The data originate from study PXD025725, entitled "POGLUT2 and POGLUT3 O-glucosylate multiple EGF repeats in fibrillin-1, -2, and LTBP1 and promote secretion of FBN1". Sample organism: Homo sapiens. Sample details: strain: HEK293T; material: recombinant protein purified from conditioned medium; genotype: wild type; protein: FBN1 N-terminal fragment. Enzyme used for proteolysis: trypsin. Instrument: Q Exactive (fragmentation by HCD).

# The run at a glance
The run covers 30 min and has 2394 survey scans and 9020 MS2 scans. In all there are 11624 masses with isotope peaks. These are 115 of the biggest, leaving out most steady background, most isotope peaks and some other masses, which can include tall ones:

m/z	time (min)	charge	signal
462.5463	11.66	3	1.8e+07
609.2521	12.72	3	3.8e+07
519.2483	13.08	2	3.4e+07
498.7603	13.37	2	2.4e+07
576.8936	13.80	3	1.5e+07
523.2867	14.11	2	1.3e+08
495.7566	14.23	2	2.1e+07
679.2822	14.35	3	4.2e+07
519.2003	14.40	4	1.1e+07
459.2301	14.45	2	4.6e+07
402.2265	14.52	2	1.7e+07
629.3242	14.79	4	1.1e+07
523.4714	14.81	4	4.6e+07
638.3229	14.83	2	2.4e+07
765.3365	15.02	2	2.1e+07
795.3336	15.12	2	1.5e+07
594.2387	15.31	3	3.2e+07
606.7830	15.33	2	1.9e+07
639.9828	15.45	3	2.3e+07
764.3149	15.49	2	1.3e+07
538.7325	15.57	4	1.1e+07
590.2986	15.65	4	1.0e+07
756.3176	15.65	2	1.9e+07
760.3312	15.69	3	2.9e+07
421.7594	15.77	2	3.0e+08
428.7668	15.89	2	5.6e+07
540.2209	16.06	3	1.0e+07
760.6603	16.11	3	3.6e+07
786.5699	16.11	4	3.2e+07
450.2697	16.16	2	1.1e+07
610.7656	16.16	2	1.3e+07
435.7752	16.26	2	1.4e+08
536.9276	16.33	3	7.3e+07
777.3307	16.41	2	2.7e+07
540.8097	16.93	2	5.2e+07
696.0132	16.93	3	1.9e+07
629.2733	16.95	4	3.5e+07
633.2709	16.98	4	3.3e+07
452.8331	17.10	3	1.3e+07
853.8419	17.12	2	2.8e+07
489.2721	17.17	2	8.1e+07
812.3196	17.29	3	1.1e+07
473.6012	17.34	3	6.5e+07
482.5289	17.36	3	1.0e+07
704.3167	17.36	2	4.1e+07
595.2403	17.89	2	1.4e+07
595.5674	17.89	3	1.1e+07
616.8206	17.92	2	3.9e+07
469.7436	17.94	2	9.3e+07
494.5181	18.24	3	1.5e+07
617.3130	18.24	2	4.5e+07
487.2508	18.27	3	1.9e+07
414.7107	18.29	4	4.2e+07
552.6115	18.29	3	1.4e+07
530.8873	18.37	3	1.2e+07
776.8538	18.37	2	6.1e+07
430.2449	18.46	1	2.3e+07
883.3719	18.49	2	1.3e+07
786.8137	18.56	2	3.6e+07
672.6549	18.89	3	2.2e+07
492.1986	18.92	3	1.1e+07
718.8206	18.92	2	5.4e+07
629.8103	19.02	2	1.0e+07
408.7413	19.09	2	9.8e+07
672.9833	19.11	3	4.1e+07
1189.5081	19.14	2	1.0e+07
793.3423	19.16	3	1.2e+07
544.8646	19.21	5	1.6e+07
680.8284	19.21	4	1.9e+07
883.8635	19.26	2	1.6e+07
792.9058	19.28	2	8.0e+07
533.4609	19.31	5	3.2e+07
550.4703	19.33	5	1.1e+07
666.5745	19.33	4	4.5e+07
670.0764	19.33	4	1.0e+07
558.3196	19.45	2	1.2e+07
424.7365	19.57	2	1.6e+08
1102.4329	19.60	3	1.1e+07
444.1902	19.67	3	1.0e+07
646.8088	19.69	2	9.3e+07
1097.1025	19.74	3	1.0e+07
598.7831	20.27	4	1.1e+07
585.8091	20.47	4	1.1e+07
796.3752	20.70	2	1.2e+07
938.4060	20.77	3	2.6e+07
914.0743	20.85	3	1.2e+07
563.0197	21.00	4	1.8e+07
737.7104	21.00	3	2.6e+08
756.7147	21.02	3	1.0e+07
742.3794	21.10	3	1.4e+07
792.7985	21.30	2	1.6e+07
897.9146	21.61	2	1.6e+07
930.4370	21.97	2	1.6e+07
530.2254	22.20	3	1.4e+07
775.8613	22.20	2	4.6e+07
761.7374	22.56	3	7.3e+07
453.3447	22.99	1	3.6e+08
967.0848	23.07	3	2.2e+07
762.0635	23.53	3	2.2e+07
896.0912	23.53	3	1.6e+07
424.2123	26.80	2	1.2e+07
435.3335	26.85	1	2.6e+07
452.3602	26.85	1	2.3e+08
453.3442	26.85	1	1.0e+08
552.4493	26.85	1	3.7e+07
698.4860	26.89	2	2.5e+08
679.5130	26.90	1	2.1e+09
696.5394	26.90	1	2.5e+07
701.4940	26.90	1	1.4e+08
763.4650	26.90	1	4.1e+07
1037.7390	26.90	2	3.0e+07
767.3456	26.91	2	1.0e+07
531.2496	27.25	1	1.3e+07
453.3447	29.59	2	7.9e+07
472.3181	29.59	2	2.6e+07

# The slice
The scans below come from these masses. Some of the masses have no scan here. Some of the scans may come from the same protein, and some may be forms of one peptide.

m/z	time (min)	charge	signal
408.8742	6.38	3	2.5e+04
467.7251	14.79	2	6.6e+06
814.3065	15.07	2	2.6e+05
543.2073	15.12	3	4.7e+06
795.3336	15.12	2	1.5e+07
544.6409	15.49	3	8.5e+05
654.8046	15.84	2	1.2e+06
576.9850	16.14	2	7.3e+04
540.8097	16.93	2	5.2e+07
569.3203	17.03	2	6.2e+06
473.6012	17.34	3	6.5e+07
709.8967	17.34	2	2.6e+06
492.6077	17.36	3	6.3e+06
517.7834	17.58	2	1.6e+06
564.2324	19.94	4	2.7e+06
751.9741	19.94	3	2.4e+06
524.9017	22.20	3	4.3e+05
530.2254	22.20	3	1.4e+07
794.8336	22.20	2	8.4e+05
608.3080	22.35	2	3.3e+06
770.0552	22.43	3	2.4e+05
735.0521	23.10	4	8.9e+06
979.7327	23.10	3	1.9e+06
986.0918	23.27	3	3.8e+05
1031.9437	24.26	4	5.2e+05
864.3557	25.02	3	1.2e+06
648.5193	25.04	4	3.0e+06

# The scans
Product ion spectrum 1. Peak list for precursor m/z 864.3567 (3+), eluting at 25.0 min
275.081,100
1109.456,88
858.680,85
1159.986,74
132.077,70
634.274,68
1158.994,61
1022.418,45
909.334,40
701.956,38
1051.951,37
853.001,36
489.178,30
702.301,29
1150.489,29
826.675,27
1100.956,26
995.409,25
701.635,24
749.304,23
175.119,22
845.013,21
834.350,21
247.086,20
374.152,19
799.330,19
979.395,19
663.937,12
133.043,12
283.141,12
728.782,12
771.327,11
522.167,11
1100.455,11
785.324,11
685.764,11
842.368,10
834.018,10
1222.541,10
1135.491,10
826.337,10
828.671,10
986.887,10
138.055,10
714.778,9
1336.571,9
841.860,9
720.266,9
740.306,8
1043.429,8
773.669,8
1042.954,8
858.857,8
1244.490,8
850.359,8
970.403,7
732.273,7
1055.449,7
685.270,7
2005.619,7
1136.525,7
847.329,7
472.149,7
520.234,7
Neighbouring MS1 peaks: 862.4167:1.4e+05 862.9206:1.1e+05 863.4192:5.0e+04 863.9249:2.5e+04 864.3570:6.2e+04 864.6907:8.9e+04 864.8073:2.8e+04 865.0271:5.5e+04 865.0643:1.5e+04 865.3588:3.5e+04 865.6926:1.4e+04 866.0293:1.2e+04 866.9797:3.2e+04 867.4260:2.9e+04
Sequence: NC[Carbamidomethyl]VDINEC[Carbamidomethyl]VLNSLLC[Carbamidomethyl]DNGQC[Carbamidomethyl]R and a potassium ion in place of a proton (+37.956 Da), position not fixed by the fragments
Match probability: 90%
Protein: Fibrillin-1 (FBN1, P35555)
Fragment annotation: 133.04 (imm. C(cam)), 175.12 (y1), 247.09 (a2), 275.08 (b2), 374.15 (b3), 472.15 (b4-NH3), 489.18 (b4), 520.23 (y4), 634.27 (y5), 732.27 (y6-NH3), 749.30 (y6), 858.68 (precursor-NH3³⁺), 909.33 (y7), 986.89 (y16-NH3²⁺), 995.41 (y16²⁺), 1022.42 (y8), 1042.95 (y17-H2O²⁺), 1043.43 (y17-NH3²⁺), 1051.95 (y17²⁺), 1100.46 (y18-H2O²⁺), 1100.96 (y18-NH3²⁺), 1109.46 (y18²⁺), 1135.49 (y9), 1150.49 (y19-NH3²⁺), 1158.99 (y19²⁺), 1222.54 (y10), 1336.57 (y11)

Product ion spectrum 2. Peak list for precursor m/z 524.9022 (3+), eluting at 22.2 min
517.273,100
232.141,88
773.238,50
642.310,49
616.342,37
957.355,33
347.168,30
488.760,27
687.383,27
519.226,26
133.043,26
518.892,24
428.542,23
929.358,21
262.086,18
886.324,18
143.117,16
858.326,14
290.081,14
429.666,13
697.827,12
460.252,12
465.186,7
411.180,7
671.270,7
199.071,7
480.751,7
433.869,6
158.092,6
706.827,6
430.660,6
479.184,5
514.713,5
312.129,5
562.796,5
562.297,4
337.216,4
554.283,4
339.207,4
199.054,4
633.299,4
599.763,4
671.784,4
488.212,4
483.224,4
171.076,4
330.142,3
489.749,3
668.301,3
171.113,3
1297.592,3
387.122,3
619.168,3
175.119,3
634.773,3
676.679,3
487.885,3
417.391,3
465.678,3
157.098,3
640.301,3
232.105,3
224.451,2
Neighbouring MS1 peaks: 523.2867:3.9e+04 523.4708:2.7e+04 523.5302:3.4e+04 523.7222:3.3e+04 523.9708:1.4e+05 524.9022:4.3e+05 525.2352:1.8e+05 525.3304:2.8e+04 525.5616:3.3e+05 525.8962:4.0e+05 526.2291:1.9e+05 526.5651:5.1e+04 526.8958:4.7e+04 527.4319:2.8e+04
Sequence: no confident match

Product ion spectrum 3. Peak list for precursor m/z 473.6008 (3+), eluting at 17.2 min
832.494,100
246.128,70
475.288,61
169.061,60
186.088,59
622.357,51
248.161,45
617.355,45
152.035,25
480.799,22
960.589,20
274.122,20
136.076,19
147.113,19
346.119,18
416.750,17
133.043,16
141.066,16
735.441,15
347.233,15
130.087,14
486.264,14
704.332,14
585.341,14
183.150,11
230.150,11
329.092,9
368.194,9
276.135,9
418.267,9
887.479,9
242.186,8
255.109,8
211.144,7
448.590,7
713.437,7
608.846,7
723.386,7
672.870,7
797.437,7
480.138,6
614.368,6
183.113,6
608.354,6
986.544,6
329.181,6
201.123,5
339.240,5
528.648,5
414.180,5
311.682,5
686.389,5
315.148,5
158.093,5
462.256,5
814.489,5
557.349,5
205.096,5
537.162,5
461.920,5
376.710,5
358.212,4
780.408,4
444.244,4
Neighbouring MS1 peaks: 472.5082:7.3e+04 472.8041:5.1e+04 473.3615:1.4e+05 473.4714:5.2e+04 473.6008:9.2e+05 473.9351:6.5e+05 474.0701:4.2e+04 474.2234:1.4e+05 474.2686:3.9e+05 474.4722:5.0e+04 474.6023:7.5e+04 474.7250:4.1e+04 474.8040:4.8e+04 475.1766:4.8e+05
Sequence: GQC[Carbamidomethyl]IKPLFGAVTK
Match probability: 99%
Protein: Fibrillin-1 (FBN1, P35555)
Fragment annotation: 130.09 (y1-NH3), 133.04 (imm. C(cam)), 147.11 (y1), 158.09 (a2), 169.06 (b2-NH3), 183.15 (int(PL-CO)), 186.09 (b2), 201.12 (y4-NH3²⁺), 205.10 (int(FG)), 211.14 (int(PL)), 230.15 (y2-H2O), 242.19 (int(IK)), 246.13 (int(C[Carbamidomethyl]I-CO)), 248.16 (y2), 274.12 (int(C[Carbamidomethyl]I)), 276.14 (int(FGA)), 311.68 (y6²⁺), 329.09 (b3-NH3), 329.18 (int(GAVT)), 339.24 (int(IKP)), 346.12 (b3), 347.23 (y3), 358.21 (int(PLF)), 416.75 (y8²⁺), 418.27 (y4), 475.29 (y5), 480.80 (y9²⁺), 585.34 (int(PLFGAV)), 608.35 (y11-H2O²⁺), 608.85 (y11-NH3²⁺), 617.36 (y11²⁺), 622.36 (y6), 672.87 (y12-NH3²⁺), 735.44 (y7), 780.41 (b7-NH3), 797.44 (b7), 814.49 (y8-H2O), 832.49 (y8), 960.59 (y9)

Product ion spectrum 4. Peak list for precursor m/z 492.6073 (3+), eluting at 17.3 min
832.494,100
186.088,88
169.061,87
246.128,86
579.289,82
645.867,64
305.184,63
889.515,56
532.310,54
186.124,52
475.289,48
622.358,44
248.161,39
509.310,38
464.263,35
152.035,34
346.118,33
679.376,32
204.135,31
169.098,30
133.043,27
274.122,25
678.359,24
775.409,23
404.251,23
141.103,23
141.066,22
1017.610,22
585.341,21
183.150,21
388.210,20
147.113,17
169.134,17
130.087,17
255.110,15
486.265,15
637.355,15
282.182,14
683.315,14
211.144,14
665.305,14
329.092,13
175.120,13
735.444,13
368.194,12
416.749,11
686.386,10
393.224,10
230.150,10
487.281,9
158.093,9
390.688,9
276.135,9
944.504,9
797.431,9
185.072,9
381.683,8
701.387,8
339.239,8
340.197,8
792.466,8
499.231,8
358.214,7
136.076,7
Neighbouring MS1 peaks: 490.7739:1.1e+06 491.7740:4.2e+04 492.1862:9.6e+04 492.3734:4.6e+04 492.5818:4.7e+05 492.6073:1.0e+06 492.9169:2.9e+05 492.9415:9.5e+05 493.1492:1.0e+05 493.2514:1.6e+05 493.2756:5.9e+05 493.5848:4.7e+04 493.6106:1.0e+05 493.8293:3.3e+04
Sequence: not identified

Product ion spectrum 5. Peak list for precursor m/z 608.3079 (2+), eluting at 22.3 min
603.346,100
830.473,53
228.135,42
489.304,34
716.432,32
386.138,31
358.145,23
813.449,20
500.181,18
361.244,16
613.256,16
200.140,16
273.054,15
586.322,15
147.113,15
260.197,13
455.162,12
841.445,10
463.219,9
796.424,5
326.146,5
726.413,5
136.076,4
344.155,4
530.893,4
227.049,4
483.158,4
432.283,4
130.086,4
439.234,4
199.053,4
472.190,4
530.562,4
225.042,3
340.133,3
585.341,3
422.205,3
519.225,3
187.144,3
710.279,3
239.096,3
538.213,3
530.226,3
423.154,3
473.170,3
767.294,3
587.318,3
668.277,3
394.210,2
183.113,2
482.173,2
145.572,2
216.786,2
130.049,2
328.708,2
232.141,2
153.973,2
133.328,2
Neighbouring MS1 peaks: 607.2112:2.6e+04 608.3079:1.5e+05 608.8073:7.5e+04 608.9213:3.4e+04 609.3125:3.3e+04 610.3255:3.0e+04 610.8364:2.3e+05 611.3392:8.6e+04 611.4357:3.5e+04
Sequence: C[Pyro-carbamidomethyl]EININGATLK
Match probability: 75%
Protein: Fibrillin-1 (FBN1, P35555), if the peptide is right
Fragment annotation: 130.09 (y1-NH3), 147.11 (y1), 200.14 (int(IN-CO)), 228.14 (int(IN)), 260.20 (y2), 273.05 (b2), 344.16 (int(NGAT)), 358.15 (a3), 361.24 (y3), 386.14 (b3), 432.28 (y4), 482.17 (b4-H2O), 483.16 (b4-NH3), 489.30 (y5), 500.18 (b4), 585.34 (y6-H2O), 586.32 (y6-NH3), 603.35 (y6), 710.28 (b6-NH3), 716.43 (y7), 813.45 (y8-NH3), 830.47 (y8)

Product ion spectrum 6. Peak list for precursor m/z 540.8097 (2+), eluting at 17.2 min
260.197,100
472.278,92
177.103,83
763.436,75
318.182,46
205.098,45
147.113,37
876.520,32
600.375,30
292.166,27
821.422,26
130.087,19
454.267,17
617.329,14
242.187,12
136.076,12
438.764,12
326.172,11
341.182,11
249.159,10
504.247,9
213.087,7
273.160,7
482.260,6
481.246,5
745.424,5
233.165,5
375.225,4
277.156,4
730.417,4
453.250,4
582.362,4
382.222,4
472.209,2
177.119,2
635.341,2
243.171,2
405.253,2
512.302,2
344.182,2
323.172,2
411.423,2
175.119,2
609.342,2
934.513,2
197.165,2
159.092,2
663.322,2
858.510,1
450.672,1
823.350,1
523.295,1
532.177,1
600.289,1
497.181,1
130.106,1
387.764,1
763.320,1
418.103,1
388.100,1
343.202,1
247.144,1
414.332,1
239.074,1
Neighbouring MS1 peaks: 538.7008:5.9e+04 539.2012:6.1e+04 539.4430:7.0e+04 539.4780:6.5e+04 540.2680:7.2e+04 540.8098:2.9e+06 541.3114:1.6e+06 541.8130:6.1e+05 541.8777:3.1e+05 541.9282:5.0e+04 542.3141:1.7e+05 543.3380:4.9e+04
Sequence: GFIYKPDLK
Match probability: 99%
Protein: Fibrillin-1 (FBN1, P35555)
Fragment annotation: 130.09 (y1-NH3), 136.08 (imm. Y), 147.11 (y1), 177.10 (a2), 205.10 (b2), 213.09 (int(PD)), 242.19 (y2-H2O), 243.17 (y2-NH3), 249.16 (int(IY-CO)), 260.20 (y2), 277.16 (int(IY)), 292.17 (int(YK)), 318.18 (b3), 326.17 (int(PDL)), 341.18 (int(KPD)), 375.23 (y3), 382.22 (y6²⁺), 405.25 (int(IYK)), 438.76 (y7²⁺), 453.25 (a4), 454.27 (y4-H2O), 472.28 (y4), 481.25 (b4), 504.25 (int(YKPD)), 512.30 (y8²⁺), 582.36 (y5-H2O), 600.38 (y5), 609.34 (b5), 745.42 (y6-H2O), 763.44 (y6), 821.42 (b7), 858.51 (y7-H2O), 876.52 (y7), 934.51 (b8)

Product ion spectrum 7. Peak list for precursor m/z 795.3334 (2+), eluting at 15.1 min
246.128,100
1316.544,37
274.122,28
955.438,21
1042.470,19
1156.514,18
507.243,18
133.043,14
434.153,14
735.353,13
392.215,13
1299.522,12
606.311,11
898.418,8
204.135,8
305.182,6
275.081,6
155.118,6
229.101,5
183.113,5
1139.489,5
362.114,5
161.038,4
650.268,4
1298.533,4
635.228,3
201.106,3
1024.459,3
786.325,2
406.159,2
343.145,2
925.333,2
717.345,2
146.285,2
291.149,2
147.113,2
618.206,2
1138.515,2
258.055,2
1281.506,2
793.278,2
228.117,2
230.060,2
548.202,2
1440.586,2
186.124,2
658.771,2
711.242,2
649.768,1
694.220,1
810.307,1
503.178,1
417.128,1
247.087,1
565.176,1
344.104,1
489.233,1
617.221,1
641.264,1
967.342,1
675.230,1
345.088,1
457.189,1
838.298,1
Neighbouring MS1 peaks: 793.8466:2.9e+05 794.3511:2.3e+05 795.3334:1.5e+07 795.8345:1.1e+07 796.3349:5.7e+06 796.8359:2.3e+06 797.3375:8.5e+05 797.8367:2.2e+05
Sequence: C[Carbamidomethyl]IC[Carbamidomethyl]NSGYEVDSTGK
Match probability: 99%
Protein: Fibrillin-1 (FBN1, P35555)
Fragment annotation: 133.04 (a1), 147.11 (y1), 186.12 (y2-H2O), 204.14 (y2), 246.13 (a2), 247.09 (int(C[Carbamidomethyl]N-CO)), 274.12 (b2), 275.08 (int(C[Carbamidomethyl]N)), 305.18 (y3), 344.10 (int(C[Carbamidomethyl]NS-H2O)), 362.11 (int(C[Carbamidomethyl]NS)), 392.22 (y4), 406.16 (a3), 434.15 (b3), 489.23 (y5-H2O), 507.24 (y5), 606.31 (y6), 617.22 (b5-H2O), 618.21 (b5-NH3), 635.23 (b5), 649.77 (y12-H2O²⁺), 650.27 (y12-NH3²⁺), 658.77 (y12²⁺), 675.23 (b6-NH3), 717.35 (y7-H2O), 735.35 (y7), 786.33 (precursor-H2O²⁺), 898.42 (y8), 955.44 (y9), 1024.46 (y10-H2O), 1042.47 (y10), 1139.49 (y11-NH3), 1156.51 (y11), 1298.53 (y12-H2O), 1299.52 (y12-NH3), 1316.54 (y12)

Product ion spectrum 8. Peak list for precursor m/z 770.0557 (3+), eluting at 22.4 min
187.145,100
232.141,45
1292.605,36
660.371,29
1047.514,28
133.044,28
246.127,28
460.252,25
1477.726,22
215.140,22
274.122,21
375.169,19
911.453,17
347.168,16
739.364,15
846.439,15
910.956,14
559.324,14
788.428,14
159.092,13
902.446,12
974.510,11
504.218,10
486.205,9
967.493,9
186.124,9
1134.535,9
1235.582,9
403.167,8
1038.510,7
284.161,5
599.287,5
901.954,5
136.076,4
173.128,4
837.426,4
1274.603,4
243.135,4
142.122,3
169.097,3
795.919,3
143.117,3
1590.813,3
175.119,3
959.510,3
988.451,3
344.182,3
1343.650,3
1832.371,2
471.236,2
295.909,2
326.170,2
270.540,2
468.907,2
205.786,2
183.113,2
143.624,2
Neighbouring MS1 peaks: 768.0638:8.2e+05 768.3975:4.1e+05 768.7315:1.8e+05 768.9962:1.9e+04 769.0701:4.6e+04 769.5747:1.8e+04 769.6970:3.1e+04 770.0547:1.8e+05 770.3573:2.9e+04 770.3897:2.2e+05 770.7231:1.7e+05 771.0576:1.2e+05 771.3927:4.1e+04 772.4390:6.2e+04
Sequence: TIC[Carbamidomethyl]IETIK[Carbamidomethyl]GTC[Carbamidomethyl]WQTVIDGR
Match probability: 75%
Protein: Fibrillin-1 (FBN1, P35555), if the peptide is right
Fragment annotation: 133.04 (imm. C(cam)), 159.09 (imm. W), 175.12 (y1), 187.15 (a2), 215.14 (b2), 232.14 (y2), 243.14 (int(IE)), 246.13 (int(IC[Carbamidomethyl]-CO)), 274.12 (int(IC[Carbamidomethyl])), 326.17 (int(IET-H2O)), 344.18 (int(IET)), 347.17 (y3), 375.17 (b3), 403.17 (int(C[Carbamidomethyl]IE)), 460.25 (y4), 504.22 (int(C[Carbamidomethyl]IET)), 559.32 (y5), 599.29 (b5-H2O), 660.37 (y6), 739.36 (y12²⁺), 788.43 (y7), 795.92 (y13²⁺), 837.43 (y14-H2O²⁺), 846.44 (y14²⁺), 901.95 (y15-H2O²⁺), 902.45 (y15-NH3²⁺), 910.96 (y15²⁺), 911.45 (y15²⁺ iso1), 967.49 (y16²⁺), 974.51 (y8), 1038.51 (y17-H2O²⁺), 1047.51 (y17²⁺), 1134.54 (y9), 1235.58 (y10), 1274.60 (y11-H2O), 1292.61 (y11), 1477.73 (y12), 1590.81 (y13)

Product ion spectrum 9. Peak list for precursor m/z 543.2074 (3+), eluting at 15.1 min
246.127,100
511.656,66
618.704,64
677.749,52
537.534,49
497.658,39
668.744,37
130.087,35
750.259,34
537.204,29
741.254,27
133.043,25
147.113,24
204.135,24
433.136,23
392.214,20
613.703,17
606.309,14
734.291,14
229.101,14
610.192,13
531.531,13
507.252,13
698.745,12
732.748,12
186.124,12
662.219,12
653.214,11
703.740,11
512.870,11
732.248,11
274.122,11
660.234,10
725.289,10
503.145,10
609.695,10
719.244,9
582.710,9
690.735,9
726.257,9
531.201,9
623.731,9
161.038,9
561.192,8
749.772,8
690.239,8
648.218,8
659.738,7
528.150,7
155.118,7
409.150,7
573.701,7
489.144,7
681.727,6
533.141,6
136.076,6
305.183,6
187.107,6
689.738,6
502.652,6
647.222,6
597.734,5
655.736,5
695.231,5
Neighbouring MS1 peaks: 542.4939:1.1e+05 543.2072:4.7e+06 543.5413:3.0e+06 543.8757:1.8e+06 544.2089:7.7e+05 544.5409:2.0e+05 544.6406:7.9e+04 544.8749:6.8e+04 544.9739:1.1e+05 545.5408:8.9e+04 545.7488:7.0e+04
Against scan 7, the neutral mass is about 37.95 Da heavier. Shared peaks include scan 7's b2, y1, y2, y3, y4 and y6. Shifted by that mass, divided by the ion's charge: scan 7's y12²⁺ to 677.75.
Sequence: C[Carbamidomethyl]IC[Carbamidomethyl]NSGYEVDSTGK with a calcium ion in place of two protons (+37.947 Da) (unlocalised)
Match probability: 90%
Protein: Fibrillin-1 (FBN1, P35555)
Fragment annotation: 130.09 (y1-NH3), 133.04 (a1), 136.08 (imm. Y), 147.11 (y1), 186.12 (y2-H2O), 187.11 (y2-NH3), 204.14 (y2), 246.13 (a2), 274.12 (b2), 305.18 (y3), 392.21 (y4), 537.20 (precursor-H2O³⁺), 537.53 (precursor-NH3³⁺), 597.73 (y11²⁺), 606.31 (y6), 668.74 (y12-H2O²⁺), 677.75 (y12²⁺), 725.29 (y13-H2O²⁺), 734.29 (y13²⁺)

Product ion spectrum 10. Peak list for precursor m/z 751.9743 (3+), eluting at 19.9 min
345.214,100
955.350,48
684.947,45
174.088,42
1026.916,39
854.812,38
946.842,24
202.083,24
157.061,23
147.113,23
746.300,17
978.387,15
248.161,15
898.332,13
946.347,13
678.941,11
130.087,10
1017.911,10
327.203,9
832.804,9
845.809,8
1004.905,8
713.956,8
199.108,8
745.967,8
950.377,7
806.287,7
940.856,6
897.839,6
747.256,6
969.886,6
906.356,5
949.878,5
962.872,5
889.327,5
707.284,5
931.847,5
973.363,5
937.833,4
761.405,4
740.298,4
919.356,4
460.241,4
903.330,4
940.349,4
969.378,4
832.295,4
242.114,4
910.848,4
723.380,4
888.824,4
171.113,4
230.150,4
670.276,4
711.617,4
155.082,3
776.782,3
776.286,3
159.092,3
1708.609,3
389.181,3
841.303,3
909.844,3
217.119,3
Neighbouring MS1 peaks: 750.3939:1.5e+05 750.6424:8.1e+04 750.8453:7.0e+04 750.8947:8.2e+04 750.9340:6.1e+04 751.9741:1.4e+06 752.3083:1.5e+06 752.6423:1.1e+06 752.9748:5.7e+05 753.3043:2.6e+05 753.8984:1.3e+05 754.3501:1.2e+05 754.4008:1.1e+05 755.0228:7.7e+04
Sequence: NSPGSFIC[Carbamidomethyl]EC[Carbamidomethyl]SSESTLDPTK and a potassium ion in place of a proton (+37.956 Da), position not fixed by the fragments
Match probability: 90%
Protein: Fibrillin-1 (FBN1, P35555)
Fragment annotation: 130.09 (y1-NH3), 147.11 (y1), 155.08 (int(PG)), 171.11 (int(PT-CO)), 174.09 (a2), 199.11 (int(PT)), 202.08 (b2), 230.15 (y2-H2O), 242.11 (int(SPG)), 248.16 (y2), 327.20 (y3-H2O), 345.21 (y3), 389.18 (int(PGSF)), 460.24 (y4), 684.95 (y18³⁺), 713.96 (y19³⁺), 745.97 (precursor-H2O³⁺), 746.30 (precursor-NH3³⁺), 761.41 (y7), 776.29 (y13²⁺), 776.78 (y13²⁺ iso1), 949.88 (y16²⁺), 950.38 (y16²⁺ iso1), 969.38 (y17-H2O²⁺), 969.89 (y17-NH3²⁺), 978.39 (y17²⁺), 1017.91 (y18-H2O²⁺), 1026.92 (y18²⁺)

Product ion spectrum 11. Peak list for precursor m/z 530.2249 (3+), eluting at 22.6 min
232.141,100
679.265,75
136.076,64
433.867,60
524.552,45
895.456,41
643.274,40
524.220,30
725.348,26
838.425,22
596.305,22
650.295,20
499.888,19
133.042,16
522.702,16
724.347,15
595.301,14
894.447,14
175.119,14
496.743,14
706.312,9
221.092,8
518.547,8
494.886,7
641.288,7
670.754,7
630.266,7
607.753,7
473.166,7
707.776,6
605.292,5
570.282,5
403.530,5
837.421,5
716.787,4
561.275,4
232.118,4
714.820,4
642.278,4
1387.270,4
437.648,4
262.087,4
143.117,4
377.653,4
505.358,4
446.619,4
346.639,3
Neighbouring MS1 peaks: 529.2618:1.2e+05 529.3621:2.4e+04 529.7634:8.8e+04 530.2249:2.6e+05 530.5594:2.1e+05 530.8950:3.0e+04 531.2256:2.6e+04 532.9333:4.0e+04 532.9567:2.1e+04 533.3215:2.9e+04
Sequence: C[Carbamidomethyl]EC[Carbamidomethyl]FPGLAVGLDGR + a calcium ion in place of two protons (+37.947 Da) (site open)
Match probability: 90%
Protein: Fibrillin-1 (FBN1, P35555)
Fragment annotation: 133.04 (a1), 175.12 (y1), 232.14 (y2), 262.09 (a2), 433.87 (y12³⁺), 496.74 (y10²⁺), 524.22 (precursor-H2O³⁺), 524.55 (precursor-NH3³⁺), 561.28 (y11-H2O²⁺), 570.28 (y11²⁺), 641.29 (y12-H2O²⁺), 650.30 (y12²⁺), 706.31 (y13-NH3²⁺), 714.82 (y13²⁺), 838.43 (y8)

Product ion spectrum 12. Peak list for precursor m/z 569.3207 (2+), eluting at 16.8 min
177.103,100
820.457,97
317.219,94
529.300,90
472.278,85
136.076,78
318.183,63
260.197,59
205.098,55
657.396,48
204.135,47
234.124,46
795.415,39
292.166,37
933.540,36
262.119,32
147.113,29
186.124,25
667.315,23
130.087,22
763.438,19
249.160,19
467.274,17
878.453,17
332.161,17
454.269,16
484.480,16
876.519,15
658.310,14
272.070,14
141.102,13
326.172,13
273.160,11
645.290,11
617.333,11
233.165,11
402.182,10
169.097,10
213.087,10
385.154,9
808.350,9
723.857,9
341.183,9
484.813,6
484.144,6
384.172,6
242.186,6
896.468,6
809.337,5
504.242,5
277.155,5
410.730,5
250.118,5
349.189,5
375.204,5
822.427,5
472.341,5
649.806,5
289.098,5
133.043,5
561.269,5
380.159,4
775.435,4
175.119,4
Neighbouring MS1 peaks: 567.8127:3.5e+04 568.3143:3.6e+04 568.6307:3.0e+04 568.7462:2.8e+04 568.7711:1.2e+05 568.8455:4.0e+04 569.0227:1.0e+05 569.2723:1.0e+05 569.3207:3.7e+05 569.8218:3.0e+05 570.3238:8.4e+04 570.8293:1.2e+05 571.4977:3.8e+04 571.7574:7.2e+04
Compared with scan 6, the neutral mass is about 57.02 Da heavier. Recurring here: scan 6's b2, b3, y1, y2 and y4. Shifted by that mass, divided by the ion's charge: scan 6's b7 to 878.45, y5 to 657.40, y6 to 820.46, y6²⁺ to 410.73, y7 to 933.54.
Sequence: GFIYK[Carbamidomethyl]PDLK
Match probability: 75%
Protein: Fibrillin-1 (FBN1, P35555), if the peptide is right
Fragment annotation: 130.09 (y1-NH3), 136.08 (imm. Y), 147.11 (y1), 177.10 (a2), 205.10 (b2), 213.09 (int(PD)), 242.19 (y2-H2O), 249.16 (int(IY-CO)), 260.20 (y2), 277.16 (int(IY)), 318.18 (b3), 326.17 (int(PDL)), 349.19 (int(YK[Carbamidomethyl])), 410.73 (y6²⁺), 454.27 (y4-H2O), 467.27 (y7²⁺), 472.28 (y4), 561.27 (int(YK[Carbamidomethyl]PD)), 657.40 (y5), 820.46 (y6), 878.45 (b7), 933.54 (y7)

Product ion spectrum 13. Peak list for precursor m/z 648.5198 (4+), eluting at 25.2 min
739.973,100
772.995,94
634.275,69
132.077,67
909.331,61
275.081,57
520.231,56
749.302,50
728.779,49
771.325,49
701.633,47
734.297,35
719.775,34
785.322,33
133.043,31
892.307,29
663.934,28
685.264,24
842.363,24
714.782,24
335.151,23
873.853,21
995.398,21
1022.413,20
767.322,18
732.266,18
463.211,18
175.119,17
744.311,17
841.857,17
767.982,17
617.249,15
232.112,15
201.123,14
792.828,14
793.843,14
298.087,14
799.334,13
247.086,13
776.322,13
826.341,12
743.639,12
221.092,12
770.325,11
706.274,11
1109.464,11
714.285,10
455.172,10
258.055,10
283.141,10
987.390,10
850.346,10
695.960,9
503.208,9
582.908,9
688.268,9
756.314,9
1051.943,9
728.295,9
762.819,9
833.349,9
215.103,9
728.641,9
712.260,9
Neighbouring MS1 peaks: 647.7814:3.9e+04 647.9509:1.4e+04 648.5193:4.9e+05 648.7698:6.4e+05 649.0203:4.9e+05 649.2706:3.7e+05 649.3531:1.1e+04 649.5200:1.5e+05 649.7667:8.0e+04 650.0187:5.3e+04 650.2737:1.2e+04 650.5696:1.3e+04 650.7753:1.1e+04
Same neutral mass and time as scan 1, whose y4, y5, y6, y7, y8, y16²⁺, y17²⁺ and y18²⁺ recur. So it is probably the same peptide, although on its own this scan gives no match.
Sequence: unknown

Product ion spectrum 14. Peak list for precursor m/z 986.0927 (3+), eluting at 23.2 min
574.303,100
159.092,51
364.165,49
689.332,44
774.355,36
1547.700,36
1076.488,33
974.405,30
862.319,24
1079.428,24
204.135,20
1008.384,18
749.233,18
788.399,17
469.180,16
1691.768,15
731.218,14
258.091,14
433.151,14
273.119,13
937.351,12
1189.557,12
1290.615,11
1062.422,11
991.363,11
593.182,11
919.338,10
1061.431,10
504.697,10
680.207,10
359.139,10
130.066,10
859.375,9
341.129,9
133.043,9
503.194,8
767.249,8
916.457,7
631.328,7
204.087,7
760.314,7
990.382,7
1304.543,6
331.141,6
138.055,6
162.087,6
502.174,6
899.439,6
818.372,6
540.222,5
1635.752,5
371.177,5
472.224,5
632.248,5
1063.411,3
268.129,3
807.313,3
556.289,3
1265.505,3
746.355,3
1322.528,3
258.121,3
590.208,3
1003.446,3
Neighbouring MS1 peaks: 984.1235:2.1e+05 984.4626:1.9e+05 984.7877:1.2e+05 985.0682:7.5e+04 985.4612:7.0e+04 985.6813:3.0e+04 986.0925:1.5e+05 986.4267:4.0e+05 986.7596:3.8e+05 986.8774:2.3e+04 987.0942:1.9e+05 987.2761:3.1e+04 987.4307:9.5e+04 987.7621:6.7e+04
Sequence: [Carbamidomethyl]-SQC[Carbamidomethyl]C[Carbamidomethyl]SSLGAAWGSPC[Carbamidomethyl]TLC[Carbamidomethyl]QVDPIC[Carbamidomethyl]GK
Match probability: 70%
Protein: Fibrillin-1 (FBN1, P35555), if the peptide is right
Fragment annotation: 133.04 (imm. C(cam)), 159.09 (imm. W), 204.14 (y2), 258.09 (int(PC[Carbamidomethyl])), 273.12 (b2), 331.14 (int(WGS)), 341.13 (int(PC[Carbamidomethyl]T-H2O)), 359.14 (int(PC[Carbamidomethyl]T)), 364.17 (y3), 371.18 (int(PIC[Carbamidomethyl])), 433.15 (b3), 472.22 (int(PC[Carbamidomethyl]TL)), 503.19 (int(C[Carbamidomethyl]QVD)), 574.30 (y5), 593.18 (b4), 680.21 (b5), 689.33 (y6), 749.23 (b6-H2O), 760.31 (int(PC[Carbamidomethyl]TLC[Carbamidomethyl]Q)), 767.25 (b6), 774.36 (y13²⁺), 788.40 (y7), 862.32 (b7-H2O), 899.44 (y8-NH3), 916.46 (y8), 919.34 (b8-H2O), 937.35 (b8), 990.38 (b9-H2O), 991.36 (b9-NH3), 1008.38 (b9), 1076.49 (y9), 1079.43 (b10), 1265.51 (b11), 1290.62 (y11), 1322.53 (b12), 1547.70 (y13), 1691.77 (y15)

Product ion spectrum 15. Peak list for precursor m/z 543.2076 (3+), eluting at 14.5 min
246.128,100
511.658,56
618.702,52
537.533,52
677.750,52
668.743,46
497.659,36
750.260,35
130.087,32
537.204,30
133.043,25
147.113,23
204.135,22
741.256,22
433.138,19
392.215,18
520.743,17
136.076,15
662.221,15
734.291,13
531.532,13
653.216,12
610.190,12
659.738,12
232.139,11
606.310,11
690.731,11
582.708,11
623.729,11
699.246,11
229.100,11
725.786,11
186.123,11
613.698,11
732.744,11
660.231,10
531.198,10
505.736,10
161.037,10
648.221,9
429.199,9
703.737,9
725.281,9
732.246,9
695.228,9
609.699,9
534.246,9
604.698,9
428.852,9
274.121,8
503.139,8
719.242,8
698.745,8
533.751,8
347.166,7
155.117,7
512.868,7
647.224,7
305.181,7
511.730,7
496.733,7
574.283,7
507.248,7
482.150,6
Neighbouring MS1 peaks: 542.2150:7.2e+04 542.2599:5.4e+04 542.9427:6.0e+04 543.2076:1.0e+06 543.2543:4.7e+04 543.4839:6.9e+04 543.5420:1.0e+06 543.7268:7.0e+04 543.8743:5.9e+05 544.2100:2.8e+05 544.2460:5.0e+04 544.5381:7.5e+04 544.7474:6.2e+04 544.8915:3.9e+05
The same precursor as scan 9. The peaks in common include that scan's b2, y1, y2, y3, y4, y6, y12²⁺ and y13²⁺.
Sequence: C[Carbamidomethyl]IC[Carbamidomethyl]NSGYEVDSTGK, carrying a calcium ion in place of two protons (+37.947 Da) at an undetermined site
Match probability: 90%
Protein: Fibrillin-1 (FBN1, P35555)
Fragment annotation: 130.09 (y1-NH3), 133.04 (a1), 136.08 (imm. Y), 147.11 (y1), 186.12 (y2-H2O), 204.14 (y2), 246.13 (a2), 274.12 (b2), 305.18 (y3), 392.22 (y4), 537.20 (precursor-H2O³⁺), 537.53 (precursor-NH3³⁺), 606.31 (y6), 668.74 (y12-H2O²⁺), 677.75 (y12²⁺), 725.28 (y13-H2O²⁺), 725.79 (y13-NH3²⁺), 734.29 (y13²⁺)

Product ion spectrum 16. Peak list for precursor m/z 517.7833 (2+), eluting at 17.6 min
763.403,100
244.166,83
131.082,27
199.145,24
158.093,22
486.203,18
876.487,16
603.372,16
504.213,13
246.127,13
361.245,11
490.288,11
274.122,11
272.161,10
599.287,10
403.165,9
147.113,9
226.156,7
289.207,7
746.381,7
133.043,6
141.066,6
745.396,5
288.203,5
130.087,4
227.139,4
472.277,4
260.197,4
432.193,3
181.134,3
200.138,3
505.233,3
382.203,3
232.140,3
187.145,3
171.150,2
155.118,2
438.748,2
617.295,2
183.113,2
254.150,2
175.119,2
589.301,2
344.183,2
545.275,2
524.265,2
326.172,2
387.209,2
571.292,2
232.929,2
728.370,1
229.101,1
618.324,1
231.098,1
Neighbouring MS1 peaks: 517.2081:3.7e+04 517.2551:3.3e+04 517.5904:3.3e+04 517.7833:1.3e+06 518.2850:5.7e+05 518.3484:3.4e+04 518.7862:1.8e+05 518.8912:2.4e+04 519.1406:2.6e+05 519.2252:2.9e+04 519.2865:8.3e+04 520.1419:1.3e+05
Sequence: [Carbamidomethyl]-TIC[Carbamidomethyl]IETIK
Match probability: 80%
Protein: Fibrillin-1 (FBN1, P35555), if the peptide is right
Fragment annotation: 130.09 (y1-NH3), 131.08 (a1), 133.04 (imm. C(cam)), 147.11 (y1), 231.10 (int(ET)), 244.17 (a2), 246.13 (int(IC[Carbamidomethyl]-CO)), 254.15 (b2-H2O), 260.20 (y2), 272.16 (b2), 274.12 (int(IC[Carbamidomethyl])), 326.17 (int(IET-H2O)), 344.18 (int(IET)), 361.25 (y3), 382.20 (y6²⁺), 387.21 (int(IC[Carbamidomethyl]I)), 403.17 (int(C[Carbamidomethyl]IE)), 432.19 (b3), 438.75 (y7²⁺), 472.28 (y4-H2O), 490.29 (y4), 504.21 (int(C[Carbamidomethyl]IET)), 545.28 (b4), 603.37 (y5), 745.40 (y6-H2O), 746.38 (y6-NH3), 763.40 (y6), 876.49 (y7)

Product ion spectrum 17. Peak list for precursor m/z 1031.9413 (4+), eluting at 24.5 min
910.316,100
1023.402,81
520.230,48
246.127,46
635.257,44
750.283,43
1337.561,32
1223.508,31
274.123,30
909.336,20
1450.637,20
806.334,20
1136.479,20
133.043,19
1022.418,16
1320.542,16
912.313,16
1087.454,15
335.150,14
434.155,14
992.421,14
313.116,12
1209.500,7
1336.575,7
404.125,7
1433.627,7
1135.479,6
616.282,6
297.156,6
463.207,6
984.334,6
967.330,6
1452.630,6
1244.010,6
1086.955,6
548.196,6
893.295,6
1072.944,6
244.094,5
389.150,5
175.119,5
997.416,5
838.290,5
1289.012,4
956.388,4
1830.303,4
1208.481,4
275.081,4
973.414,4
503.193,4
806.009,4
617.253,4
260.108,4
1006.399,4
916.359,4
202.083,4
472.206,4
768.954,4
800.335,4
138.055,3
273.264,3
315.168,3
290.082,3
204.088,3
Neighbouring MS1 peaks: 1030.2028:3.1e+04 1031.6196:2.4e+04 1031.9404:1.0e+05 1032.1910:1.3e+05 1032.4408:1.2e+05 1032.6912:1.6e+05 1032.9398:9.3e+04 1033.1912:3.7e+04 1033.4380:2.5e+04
Sequence: C[Carbamidomethyl]IC[Carbamidomethyl]NSGYEVDSTGKNC[Carbamidomethyl]VDINEC[Carbamidomethyl]VLNSLLC[Carbamidomethyl]DN[Deamidated]GQC[Carbamidomethyl]R
Match probability: 99%
Protein: Fibrillin-1 (FBN1, P35555)
Fragment annotation: 133.04 (a1), 175.12 (y1), 202.08 (int(NS)), 244.09 (int(NE)), 246.13 (a2), 260.11 (int(C[Carbamidomethyl]V)), 274.12 (b2), 275.08 (int(C[Carbamidomethyl]N)), 290.08 (int(EC[Carbamidomethyl])), 297.16 (int(LNS-H2O)), 315.17 (int(LNS)), 335.15 (y2), 389.15 (int(EC[Carbamidomethyl]V)), 404.13 (int(NEC[Carbamidomethyl])), 434.16 (b3), 463.21 (y3), 472.21 (int(DINE)), 503.19 (y8-H2O²⁺), 520.23 (y4), 548.20 (b4), 635.26 (y5), 750.28 (y6), 838.29 (b7-NH3), 893.30 (y7-NH3), 910.32 (y7), 967.33 (b8-NH3), 1023.40 (y8), 1086.96 (b19²⁺), 1136.48 (y9), 1223.51 (y10), 1320.54 (y11-NH3), 1337.56 (y11), 1433.63 (y12-NH3), 1450.64 (y12)

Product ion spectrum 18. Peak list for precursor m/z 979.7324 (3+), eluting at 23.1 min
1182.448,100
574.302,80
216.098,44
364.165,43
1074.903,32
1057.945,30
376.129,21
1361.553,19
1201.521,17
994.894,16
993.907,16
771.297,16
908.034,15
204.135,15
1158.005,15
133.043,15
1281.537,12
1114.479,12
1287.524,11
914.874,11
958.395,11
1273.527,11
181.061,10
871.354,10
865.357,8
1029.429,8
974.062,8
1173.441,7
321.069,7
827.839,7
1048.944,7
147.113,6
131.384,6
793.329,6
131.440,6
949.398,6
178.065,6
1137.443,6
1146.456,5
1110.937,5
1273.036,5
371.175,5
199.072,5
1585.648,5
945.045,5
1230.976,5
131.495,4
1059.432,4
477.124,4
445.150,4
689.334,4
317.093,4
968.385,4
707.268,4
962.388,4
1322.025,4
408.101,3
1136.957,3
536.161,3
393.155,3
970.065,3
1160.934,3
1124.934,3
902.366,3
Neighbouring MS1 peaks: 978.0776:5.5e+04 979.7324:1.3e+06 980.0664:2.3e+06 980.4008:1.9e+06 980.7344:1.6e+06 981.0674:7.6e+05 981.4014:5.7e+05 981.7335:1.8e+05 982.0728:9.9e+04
Sequence: SQC[Carbamidomethyl]C[Carbamidomethyl]SSLGAAWGSPC[Carbamidomethyl]TLC[Carbamidomethyl]QVDPIC[Carbamidomethyl]GK, carrying a calcium ion in place of two protons (+37.947 Da) at an undetermined site
Match probability: 90%
Protein: Fibrillin-1 (FBN1, P35555)
Fragment annotation: 133.04 (imm. C(cam)), 147.11 (y1), 199.07 (b2-NH3), 204.14 (y2), 216.10 (b2), 321.07 (int(C[Carbamidomethyl]C[Carbamidomethyl])), 364.17 (y3), 371.18 (int(PIC[Carbamidomethyl])), 376.13 (b3), 408.10 (int(C[Carbamidomethyl]C[Carbamidomethyl]S)), 536.16 (b4), 574.30 (y5), 793.33 (y13²⁺), 827.84 (y14-H2O²⁺), 865.36 (y15²⁺), 908.03 (y24³⁺), 949.40 (y16-H2O²⁺), 958.40 (y16²⁺), 974.06 (precursor-NH3³⁺), 993.91 (y17²⁺), 1029.43 (y18²⁺), 1048.94 (y19-H2O²⁺), 1057.95 (y19²⁺), 1114.48 (y20²⁺), 1158.01 (y21²⁺), 1201.52 (y22²⁺), 1281.54 (y23²⁺), 1361.55 (y24²⁺), 1585.65 (y13)

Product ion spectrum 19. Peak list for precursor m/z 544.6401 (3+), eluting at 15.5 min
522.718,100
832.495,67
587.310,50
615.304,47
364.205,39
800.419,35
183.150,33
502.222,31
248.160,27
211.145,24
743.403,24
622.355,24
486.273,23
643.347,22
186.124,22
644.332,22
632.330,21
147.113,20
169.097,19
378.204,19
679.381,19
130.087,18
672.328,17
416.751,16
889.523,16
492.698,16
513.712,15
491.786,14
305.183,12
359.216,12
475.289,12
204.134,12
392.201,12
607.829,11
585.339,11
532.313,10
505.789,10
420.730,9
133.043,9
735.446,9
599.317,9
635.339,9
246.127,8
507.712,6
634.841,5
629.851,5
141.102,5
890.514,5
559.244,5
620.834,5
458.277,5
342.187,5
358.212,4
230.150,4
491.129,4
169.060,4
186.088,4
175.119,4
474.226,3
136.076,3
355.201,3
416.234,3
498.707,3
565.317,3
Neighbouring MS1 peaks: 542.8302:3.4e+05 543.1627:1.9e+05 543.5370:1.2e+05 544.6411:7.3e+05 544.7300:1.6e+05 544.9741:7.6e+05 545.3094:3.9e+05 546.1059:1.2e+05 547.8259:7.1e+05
Compared with scan 3, the neutral mass is about 213.12 Da heavier. Shared peaks include scan 3's y1, y2, y5, y6, y7, y8 and y8²⁺.
Sequence: RGQC[Carbamidomethyl]IK[Carbamidomethyl]PLFGAVTK
Match probability: 70%
Protein: Fibrillin-1 (FBN1, P35555), if the peptide is right
Fragment annotation: 130.09 (y1-NH3), 133.04 (imm. C(cam)), 147.11 (y1), 183.15 (int(PL-CO)), 186.09 (int(GQ)), 211.15 (int(PL)), 230.15 (y2-H2O), 248.16 (y2), 342.19 (b3), 358.21 (int(PLF)), 359.22 (y7-H2O²⁺), 392.20 (b6-NH3²⁺), 416.75 (y8²⁺), 474.23 (a4), 475.29 (y5), 486.27 (int(PLFGA)), 502.22 (b4), 505.79 (b8²⁺), 585.34 (int(PLFGAV)), 587.31 (a5), 599.32 (b10-NH3²⁺), 607.83 (b10²⁺), 615.30 (b5), 622.36 (y6), 634.84 (b11-NH3²⁺), 643.35 (b11²⁺), 735.45 (y7), 743.40 (b13²⁺), 800.42 (b6), 832.50 (y8)

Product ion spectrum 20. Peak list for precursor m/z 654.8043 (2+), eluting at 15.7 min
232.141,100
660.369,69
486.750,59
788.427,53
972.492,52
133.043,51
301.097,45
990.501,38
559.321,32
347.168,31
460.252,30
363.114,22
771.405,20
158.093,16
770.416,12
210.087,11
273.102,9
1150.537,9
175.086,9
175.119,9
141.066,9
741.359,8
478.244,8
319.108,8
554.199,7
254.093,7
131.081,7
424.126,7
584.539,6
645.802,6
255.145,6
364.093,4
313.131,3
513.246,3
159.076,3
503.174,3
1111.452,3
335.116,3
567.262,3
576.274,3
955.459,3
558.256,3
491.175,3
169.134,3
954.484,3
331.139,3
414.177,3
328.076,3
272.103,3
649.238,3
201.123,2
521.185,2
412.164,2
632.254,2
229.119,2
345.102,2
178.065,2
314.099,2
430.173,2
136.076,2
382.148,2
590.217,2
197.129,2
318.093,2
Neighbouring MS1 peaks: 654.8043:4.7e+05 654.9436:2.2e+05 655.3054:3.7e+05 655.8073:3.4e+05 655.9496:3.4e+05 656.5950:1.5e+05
Sequence: GTC[Carbamidomethyl]W[Oxidation]QTVIDGR
Match probability: 90%
Protein: Fibrillin-1 (FBN1, P35555)
Fragment annotation: 131.08 (a2), 133.04 (imm. C(cam)), 141.07 (b2-H2O), 158.09 (y1-NH3), 159.08 (b2), 175.12 (y1), 201.12 (int(TV)), 229.12 (int(ID)), 232.14 (y2), 301.10 (b3-H2O), 319.11 (b3), 331.14 (int(W[Oxidation]Q)), 335.12 (int(C[Carbamidomethyl]W[Oxidation]-CO)), 347.17 (y3), 363.11 (int(C[Carbamidomethyl]W[Oxidation])), 460.25 (y4), 486.75 (y8-H2O²⁺), 491.18 (int(C[Carbamidomethyl]W[Oxidation]Q)), 503.17 (b4-H2O), 521.19 (b4), 559.32 (y5), 567.26 (y9-NH3²⁺), 645.80 (precursor-H2O²⁺), 649.24 (b5), 660.37 (y6), 770.42 (y7-H2O), 771.41 (y7-NH3), 788.43 (y7), 972.49 (y8-H2O), 990.50 (y8), 1150.54 (y9)

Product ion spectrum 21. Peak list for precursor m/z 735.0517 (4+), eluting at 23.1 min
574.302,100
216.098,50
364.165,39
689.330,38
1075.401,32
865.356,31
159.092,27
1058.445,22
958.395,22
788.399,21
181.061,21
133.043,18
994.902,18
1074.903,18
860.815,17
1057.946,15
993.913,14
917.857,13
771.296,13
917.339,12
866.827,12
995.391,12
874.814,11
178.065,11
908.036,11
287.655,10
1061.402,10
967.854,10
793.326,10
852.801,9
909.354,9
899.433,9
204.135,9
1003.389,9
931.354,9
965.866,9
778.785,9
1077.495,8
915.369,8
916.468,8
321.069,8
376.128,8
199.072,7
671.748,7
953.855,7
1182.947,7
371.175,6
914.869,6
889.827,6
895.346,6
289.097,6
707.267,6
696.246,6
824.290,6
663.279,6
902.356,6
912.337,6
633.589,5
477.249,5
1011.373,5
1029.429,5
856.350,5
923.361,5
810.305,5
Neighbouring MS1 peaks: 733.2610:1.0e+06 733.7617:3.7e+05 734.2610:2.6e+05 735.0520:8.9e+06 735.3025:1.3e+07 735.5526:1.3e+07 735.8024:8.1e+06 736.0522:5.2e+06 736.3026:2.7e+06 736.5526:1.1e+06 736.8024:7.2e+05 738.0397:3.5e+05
The same neutral mass and time as scan 18, whose y5, y13²⁺, y15²⁺, y16²⁺, y17²⁺, y18²⁺, y19²⁺ and y24³⁺ are here too. So this is probably the same peptide, though this scan can't settle it alone.
Sequence: unidentified

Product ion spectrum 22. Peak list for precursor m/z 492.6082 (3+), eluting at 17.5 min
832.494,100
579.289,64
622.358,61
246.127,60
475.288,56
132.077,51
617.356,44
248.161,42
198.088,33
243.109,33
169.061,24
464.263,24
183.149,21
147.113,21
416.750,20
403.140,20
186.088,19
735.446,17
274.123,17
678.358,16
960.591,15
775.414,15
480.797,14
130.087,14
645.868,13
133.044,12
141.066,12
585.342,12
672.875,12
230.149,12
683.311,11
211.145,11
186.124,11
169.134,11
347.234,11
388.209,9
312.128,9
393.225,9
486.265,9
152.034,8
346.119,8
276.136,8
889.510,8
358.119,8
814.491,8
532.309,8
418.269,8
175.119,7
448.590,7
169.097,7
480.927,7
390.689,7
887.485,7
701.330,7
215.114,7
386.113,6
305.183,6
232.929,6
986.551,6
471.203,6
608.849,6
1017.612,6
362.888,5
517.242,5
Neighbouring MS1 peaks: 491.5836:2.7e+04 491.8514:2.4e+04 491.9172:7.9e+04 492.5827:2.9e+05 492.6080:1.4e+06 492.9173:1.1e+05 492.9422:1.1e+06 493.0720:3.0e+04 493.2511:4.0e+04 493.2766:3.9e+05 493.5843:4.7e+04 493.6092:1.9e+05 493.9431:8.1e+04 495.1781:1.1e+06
Compared with scan 3, the neutral mass is about 57.02 Da heavier. The peaks in common include that scan's y5, y6, y7, y8, y8²⁺, y9, y9²⁺ and y11²⁺. Moved by the same mass: scan 3's b2 to 243.11, b3 to 403.14.
Sequence: [Carbamidomethyl]-GQC[Carbamidomethyl]IKPLFGAVTK
Match probability: 70%
Protein: Fibrillin-1 (FBN1, P35555), if the peptide is right
Fragment annotation: 130.09 (y1-NH3), 133.04 (imm. C(cam)), 147.11 (y1), 183.15 (int(PL-CO)), 211.15 (int(PL)), 215.11 (a2), 230.15 (y2-H2O), 243.11 (b2), 246.13 (int(C[Carbamidomethyl]I-CO)), 248.16 (y2), 274.12 (int(C[Carbamidomethyl]I)), 276.14 (int(FGA)), 386.11 (b3-NH3), 403.14 (b3), 416.75 (y8²⁺), 418.27 (y4), 475.29 (y5), 480.80 (y9²⁺), 585.34 (int(PLFGAV)), 608.85 (y11-NH3²⁺), 617.36 (y11²⁺), 622.36 (y6), 672.88 (y12-NH3²⁺), 735.45 (y7), 814.49 (y8-H2O), 832.49 (y8), 960.59 (y9)

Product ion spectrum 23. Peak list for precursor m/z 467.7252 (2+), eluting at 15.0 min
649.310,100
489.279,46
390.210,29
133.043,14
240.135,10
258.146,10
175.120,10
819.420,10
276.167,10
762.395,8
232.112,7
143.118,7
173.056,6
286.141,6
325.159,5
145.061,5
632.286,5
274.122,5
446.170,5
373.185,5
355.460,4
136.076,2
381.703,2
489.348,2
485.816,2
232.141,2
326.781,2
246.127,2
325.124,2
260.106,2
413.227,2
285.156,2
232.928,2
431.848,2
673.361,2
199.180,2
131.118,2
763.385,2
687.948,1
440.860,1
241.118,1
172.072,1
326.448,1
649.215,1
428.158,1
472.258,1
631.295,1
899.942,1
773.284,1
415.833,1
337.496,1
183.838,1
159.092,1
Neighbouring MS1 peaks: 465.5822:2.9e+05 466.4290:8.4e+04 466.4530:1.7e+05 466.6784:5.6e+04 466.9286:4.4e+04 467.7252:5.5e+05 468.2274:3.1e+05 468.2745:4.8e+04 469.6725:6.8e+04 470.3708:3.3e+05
Sequence: N[Deamidated]GLC[Carbamidomethyl]VNTR
Match probability: 99%
Protein: Fibrillin-1 (FBN1, P35555)
Fragment annotation: 133.04 (imm. C(cam)), 145.06 (a2), 173.06 (b2), 175.12 (y1), 232.11 (int(C[Carbamidomethyl]V-CO)), 246.13 (int(LC[Carbamidomethyl]-CO)), 258.15 (a3), 260.11 (int(C[Carbamidomethyl]V)), 274.12 (int(LC[Carbamidomethyl])), 276.17 (y2), 286.14 (b3), 325.16 (y5²⁺), 373.19 (y3-NH3), 381.70 (y6²⁺), 390.21 (y3), 428.16 (b4-H2O), 446.17 (b4), 489.28 (y4), 631.30 (y5-H2O), 632.29 (y5-NH3), 649.31 (y5), 762.40 (y6), 819.42 (y7)

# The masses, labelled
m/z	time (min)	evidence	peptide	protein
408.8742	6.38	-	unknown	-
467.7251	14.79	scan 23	N[Deamidated]GLC[Carbamidomethyl]VNTR	FBN1
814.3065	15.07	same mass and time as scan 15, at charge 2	C[Carbamidomethyl]IC[Carbamidomethyl]NSGYEVDSTGK plus a calcium ion in place of two protons (+37.947 Da), site not determined	FBN1
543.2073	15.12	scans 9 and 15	C[Carbamidomethyl]IC[Carbamidomethyl]NSGYEVDSTGK plus a calcium ion in place of two protons (+37.947 Da), site not determined	FBN1
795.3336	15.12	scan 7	C[Carbamidomethyl]IC[Carbamidomethyl]NSGYEVDSTGK	FBN1
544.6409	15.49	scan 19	RGQC[Carbamidomethyl]IK[Carbamidomethyl]PLFGAVTK (uncertain)	FBN1, if the peptide is right
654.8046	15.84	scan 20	GTC[Carbamidomethyl]W[Oxidation]QTVIDGR	FBN1
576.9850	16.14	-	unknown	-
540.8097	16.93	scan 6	GFIYKPDLK	FBN1
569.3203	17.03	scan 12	GFIYK[Carbamidomethyl]PDLK (uncertain)	FBN1, if the peptide is right
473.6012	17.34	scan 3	GQC[Carbamidomethyl]IKPLFGAVTK	FBN1
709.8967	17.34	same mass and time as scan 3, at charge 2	GQC[Carbamidomethyl]IKPLFGAVTK	FBN1
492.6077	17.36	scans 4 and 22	[Carbamidomethyl]-GQC[Carbamidomethyl]IKPLFGAVTK (uncertain)	FBN1, if the peptide is right
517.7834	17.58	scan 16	[Carbamidomethyl]-TIC[Carbamidomethyl]IETIK (uncertain)	FBN1, if the peptide is right
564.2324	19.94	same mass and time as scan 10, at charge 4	NSPGSFIC[Carbamidomethyl]EC[Carbamidomethyl]SSESTLDPTK with a potassium ion in place of a proton (+37.956 Da); the site is not settled	FBN1
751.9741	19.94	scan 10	NSPGSFIC[Carbamidomethyl]EC[Carbamidomethyl]SSESTLDPTK and a potassium ion in place of a proton (+37.956 Da), position not fixed by the fragments	FBN1
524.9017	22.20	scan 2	unknown	-
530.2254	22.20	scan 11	C[Carbamidomethyl]EC[Carbamidomethyl]FPGLAVGLDGR, carrying a calcium ion in place of two protons (+37.947 Da) at an undetermined site	FBN1
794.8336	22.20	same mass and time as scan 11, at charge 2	C[Carbamidomethyl]EC[Carbamidomethyl]FPGLAVGLDGR plus a calcium ion in place of two protons (+37.947 Da), site not determined	FBN1
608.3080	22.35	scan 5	C[Pyro-carbamidomethyl]EININGATLK (uncertain)	FBN1, if the peptide is right
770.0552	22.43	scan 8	TIC[Carbamidomethyl]IETIK[Carbamidomethyl]GTC[Carbamidomethyl]WQTVIDGR (uncertain)	FBN1, if the peptide is right
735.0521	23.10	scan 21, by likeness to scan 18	SQC[Carbamidomethyl]C[Carbamidomethyl]SSLGAAWGSPC[Carbamidomethyl]TLC[Carbamidomethyl]QVDPIC[Carbamidomethyl]GK plus a calcium ion in place of two protons (+37.947 Da), site not determined	FBN1
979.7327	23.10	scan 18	SQC[Carbamidomethyl]C[Carbamidomethyl]SSLGAAWGSPC[Carbamidomethyl]TLC[Carbamidomethyl]QVDPIC[Carbamidomethyl]GK with a calcium ion in place of two protons (+37.947 Da) (unlocalised)	FBN1
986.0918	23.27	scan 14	[Carbamidomethyl]-SQC[Carbamidomethyl]C[Carbamidomethyl]SSLGAAWGSPC[Carbamidomethyl]TLC[Carbamidomethyl]QVDPIC[Carbamidomethyl]GK (uncertain)	FBN1, if the peptide is right
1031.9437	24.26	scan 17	C[Carbamidomethyl]IC[Carbamidomethyl]NSGYEVDSTGKNC[Carbamidomethyl]VDINEC[Carbamidomethyl]VLNSLLC[Carbamidomethyl]DN[Deamidated]GQC[Carbamidomethyl]R	FBN1
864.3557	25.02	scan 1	NC[Carbamidomethyl]VDINEC[Carbamidomethyl]VLNSLLC[Carbamidomethyl]DNGQC[Carbamidomethyl]R with a potassium ion in place of a proton (+37.956 Da); the site is not settled	FBN1
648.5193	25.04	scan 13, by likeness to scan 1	NC[Carbamidomethyl]VDINEC[Carbamidomethyl]VLNSLLC[Carbamidomethyl]DNGQC[Carbamidomethyl]R with a potassium ion in place of a proton (+37.956 Da) (unlocalised)	FBN1

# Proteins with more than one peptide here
- Scans 1, 3, 6, 7, 9, 10, 11, 15, 17, 18, 20 and 23: 10 peptides of Fibrillin-1 (FBN1, P35555). These scans cover residues 637-650, 668-680, 748-782, 795-803, 823-842, 851-861, 873-898 and 923-930 of its 2871 residues. Scans 5, 8, 12, 14, 16, 19 and 22 may belong here too.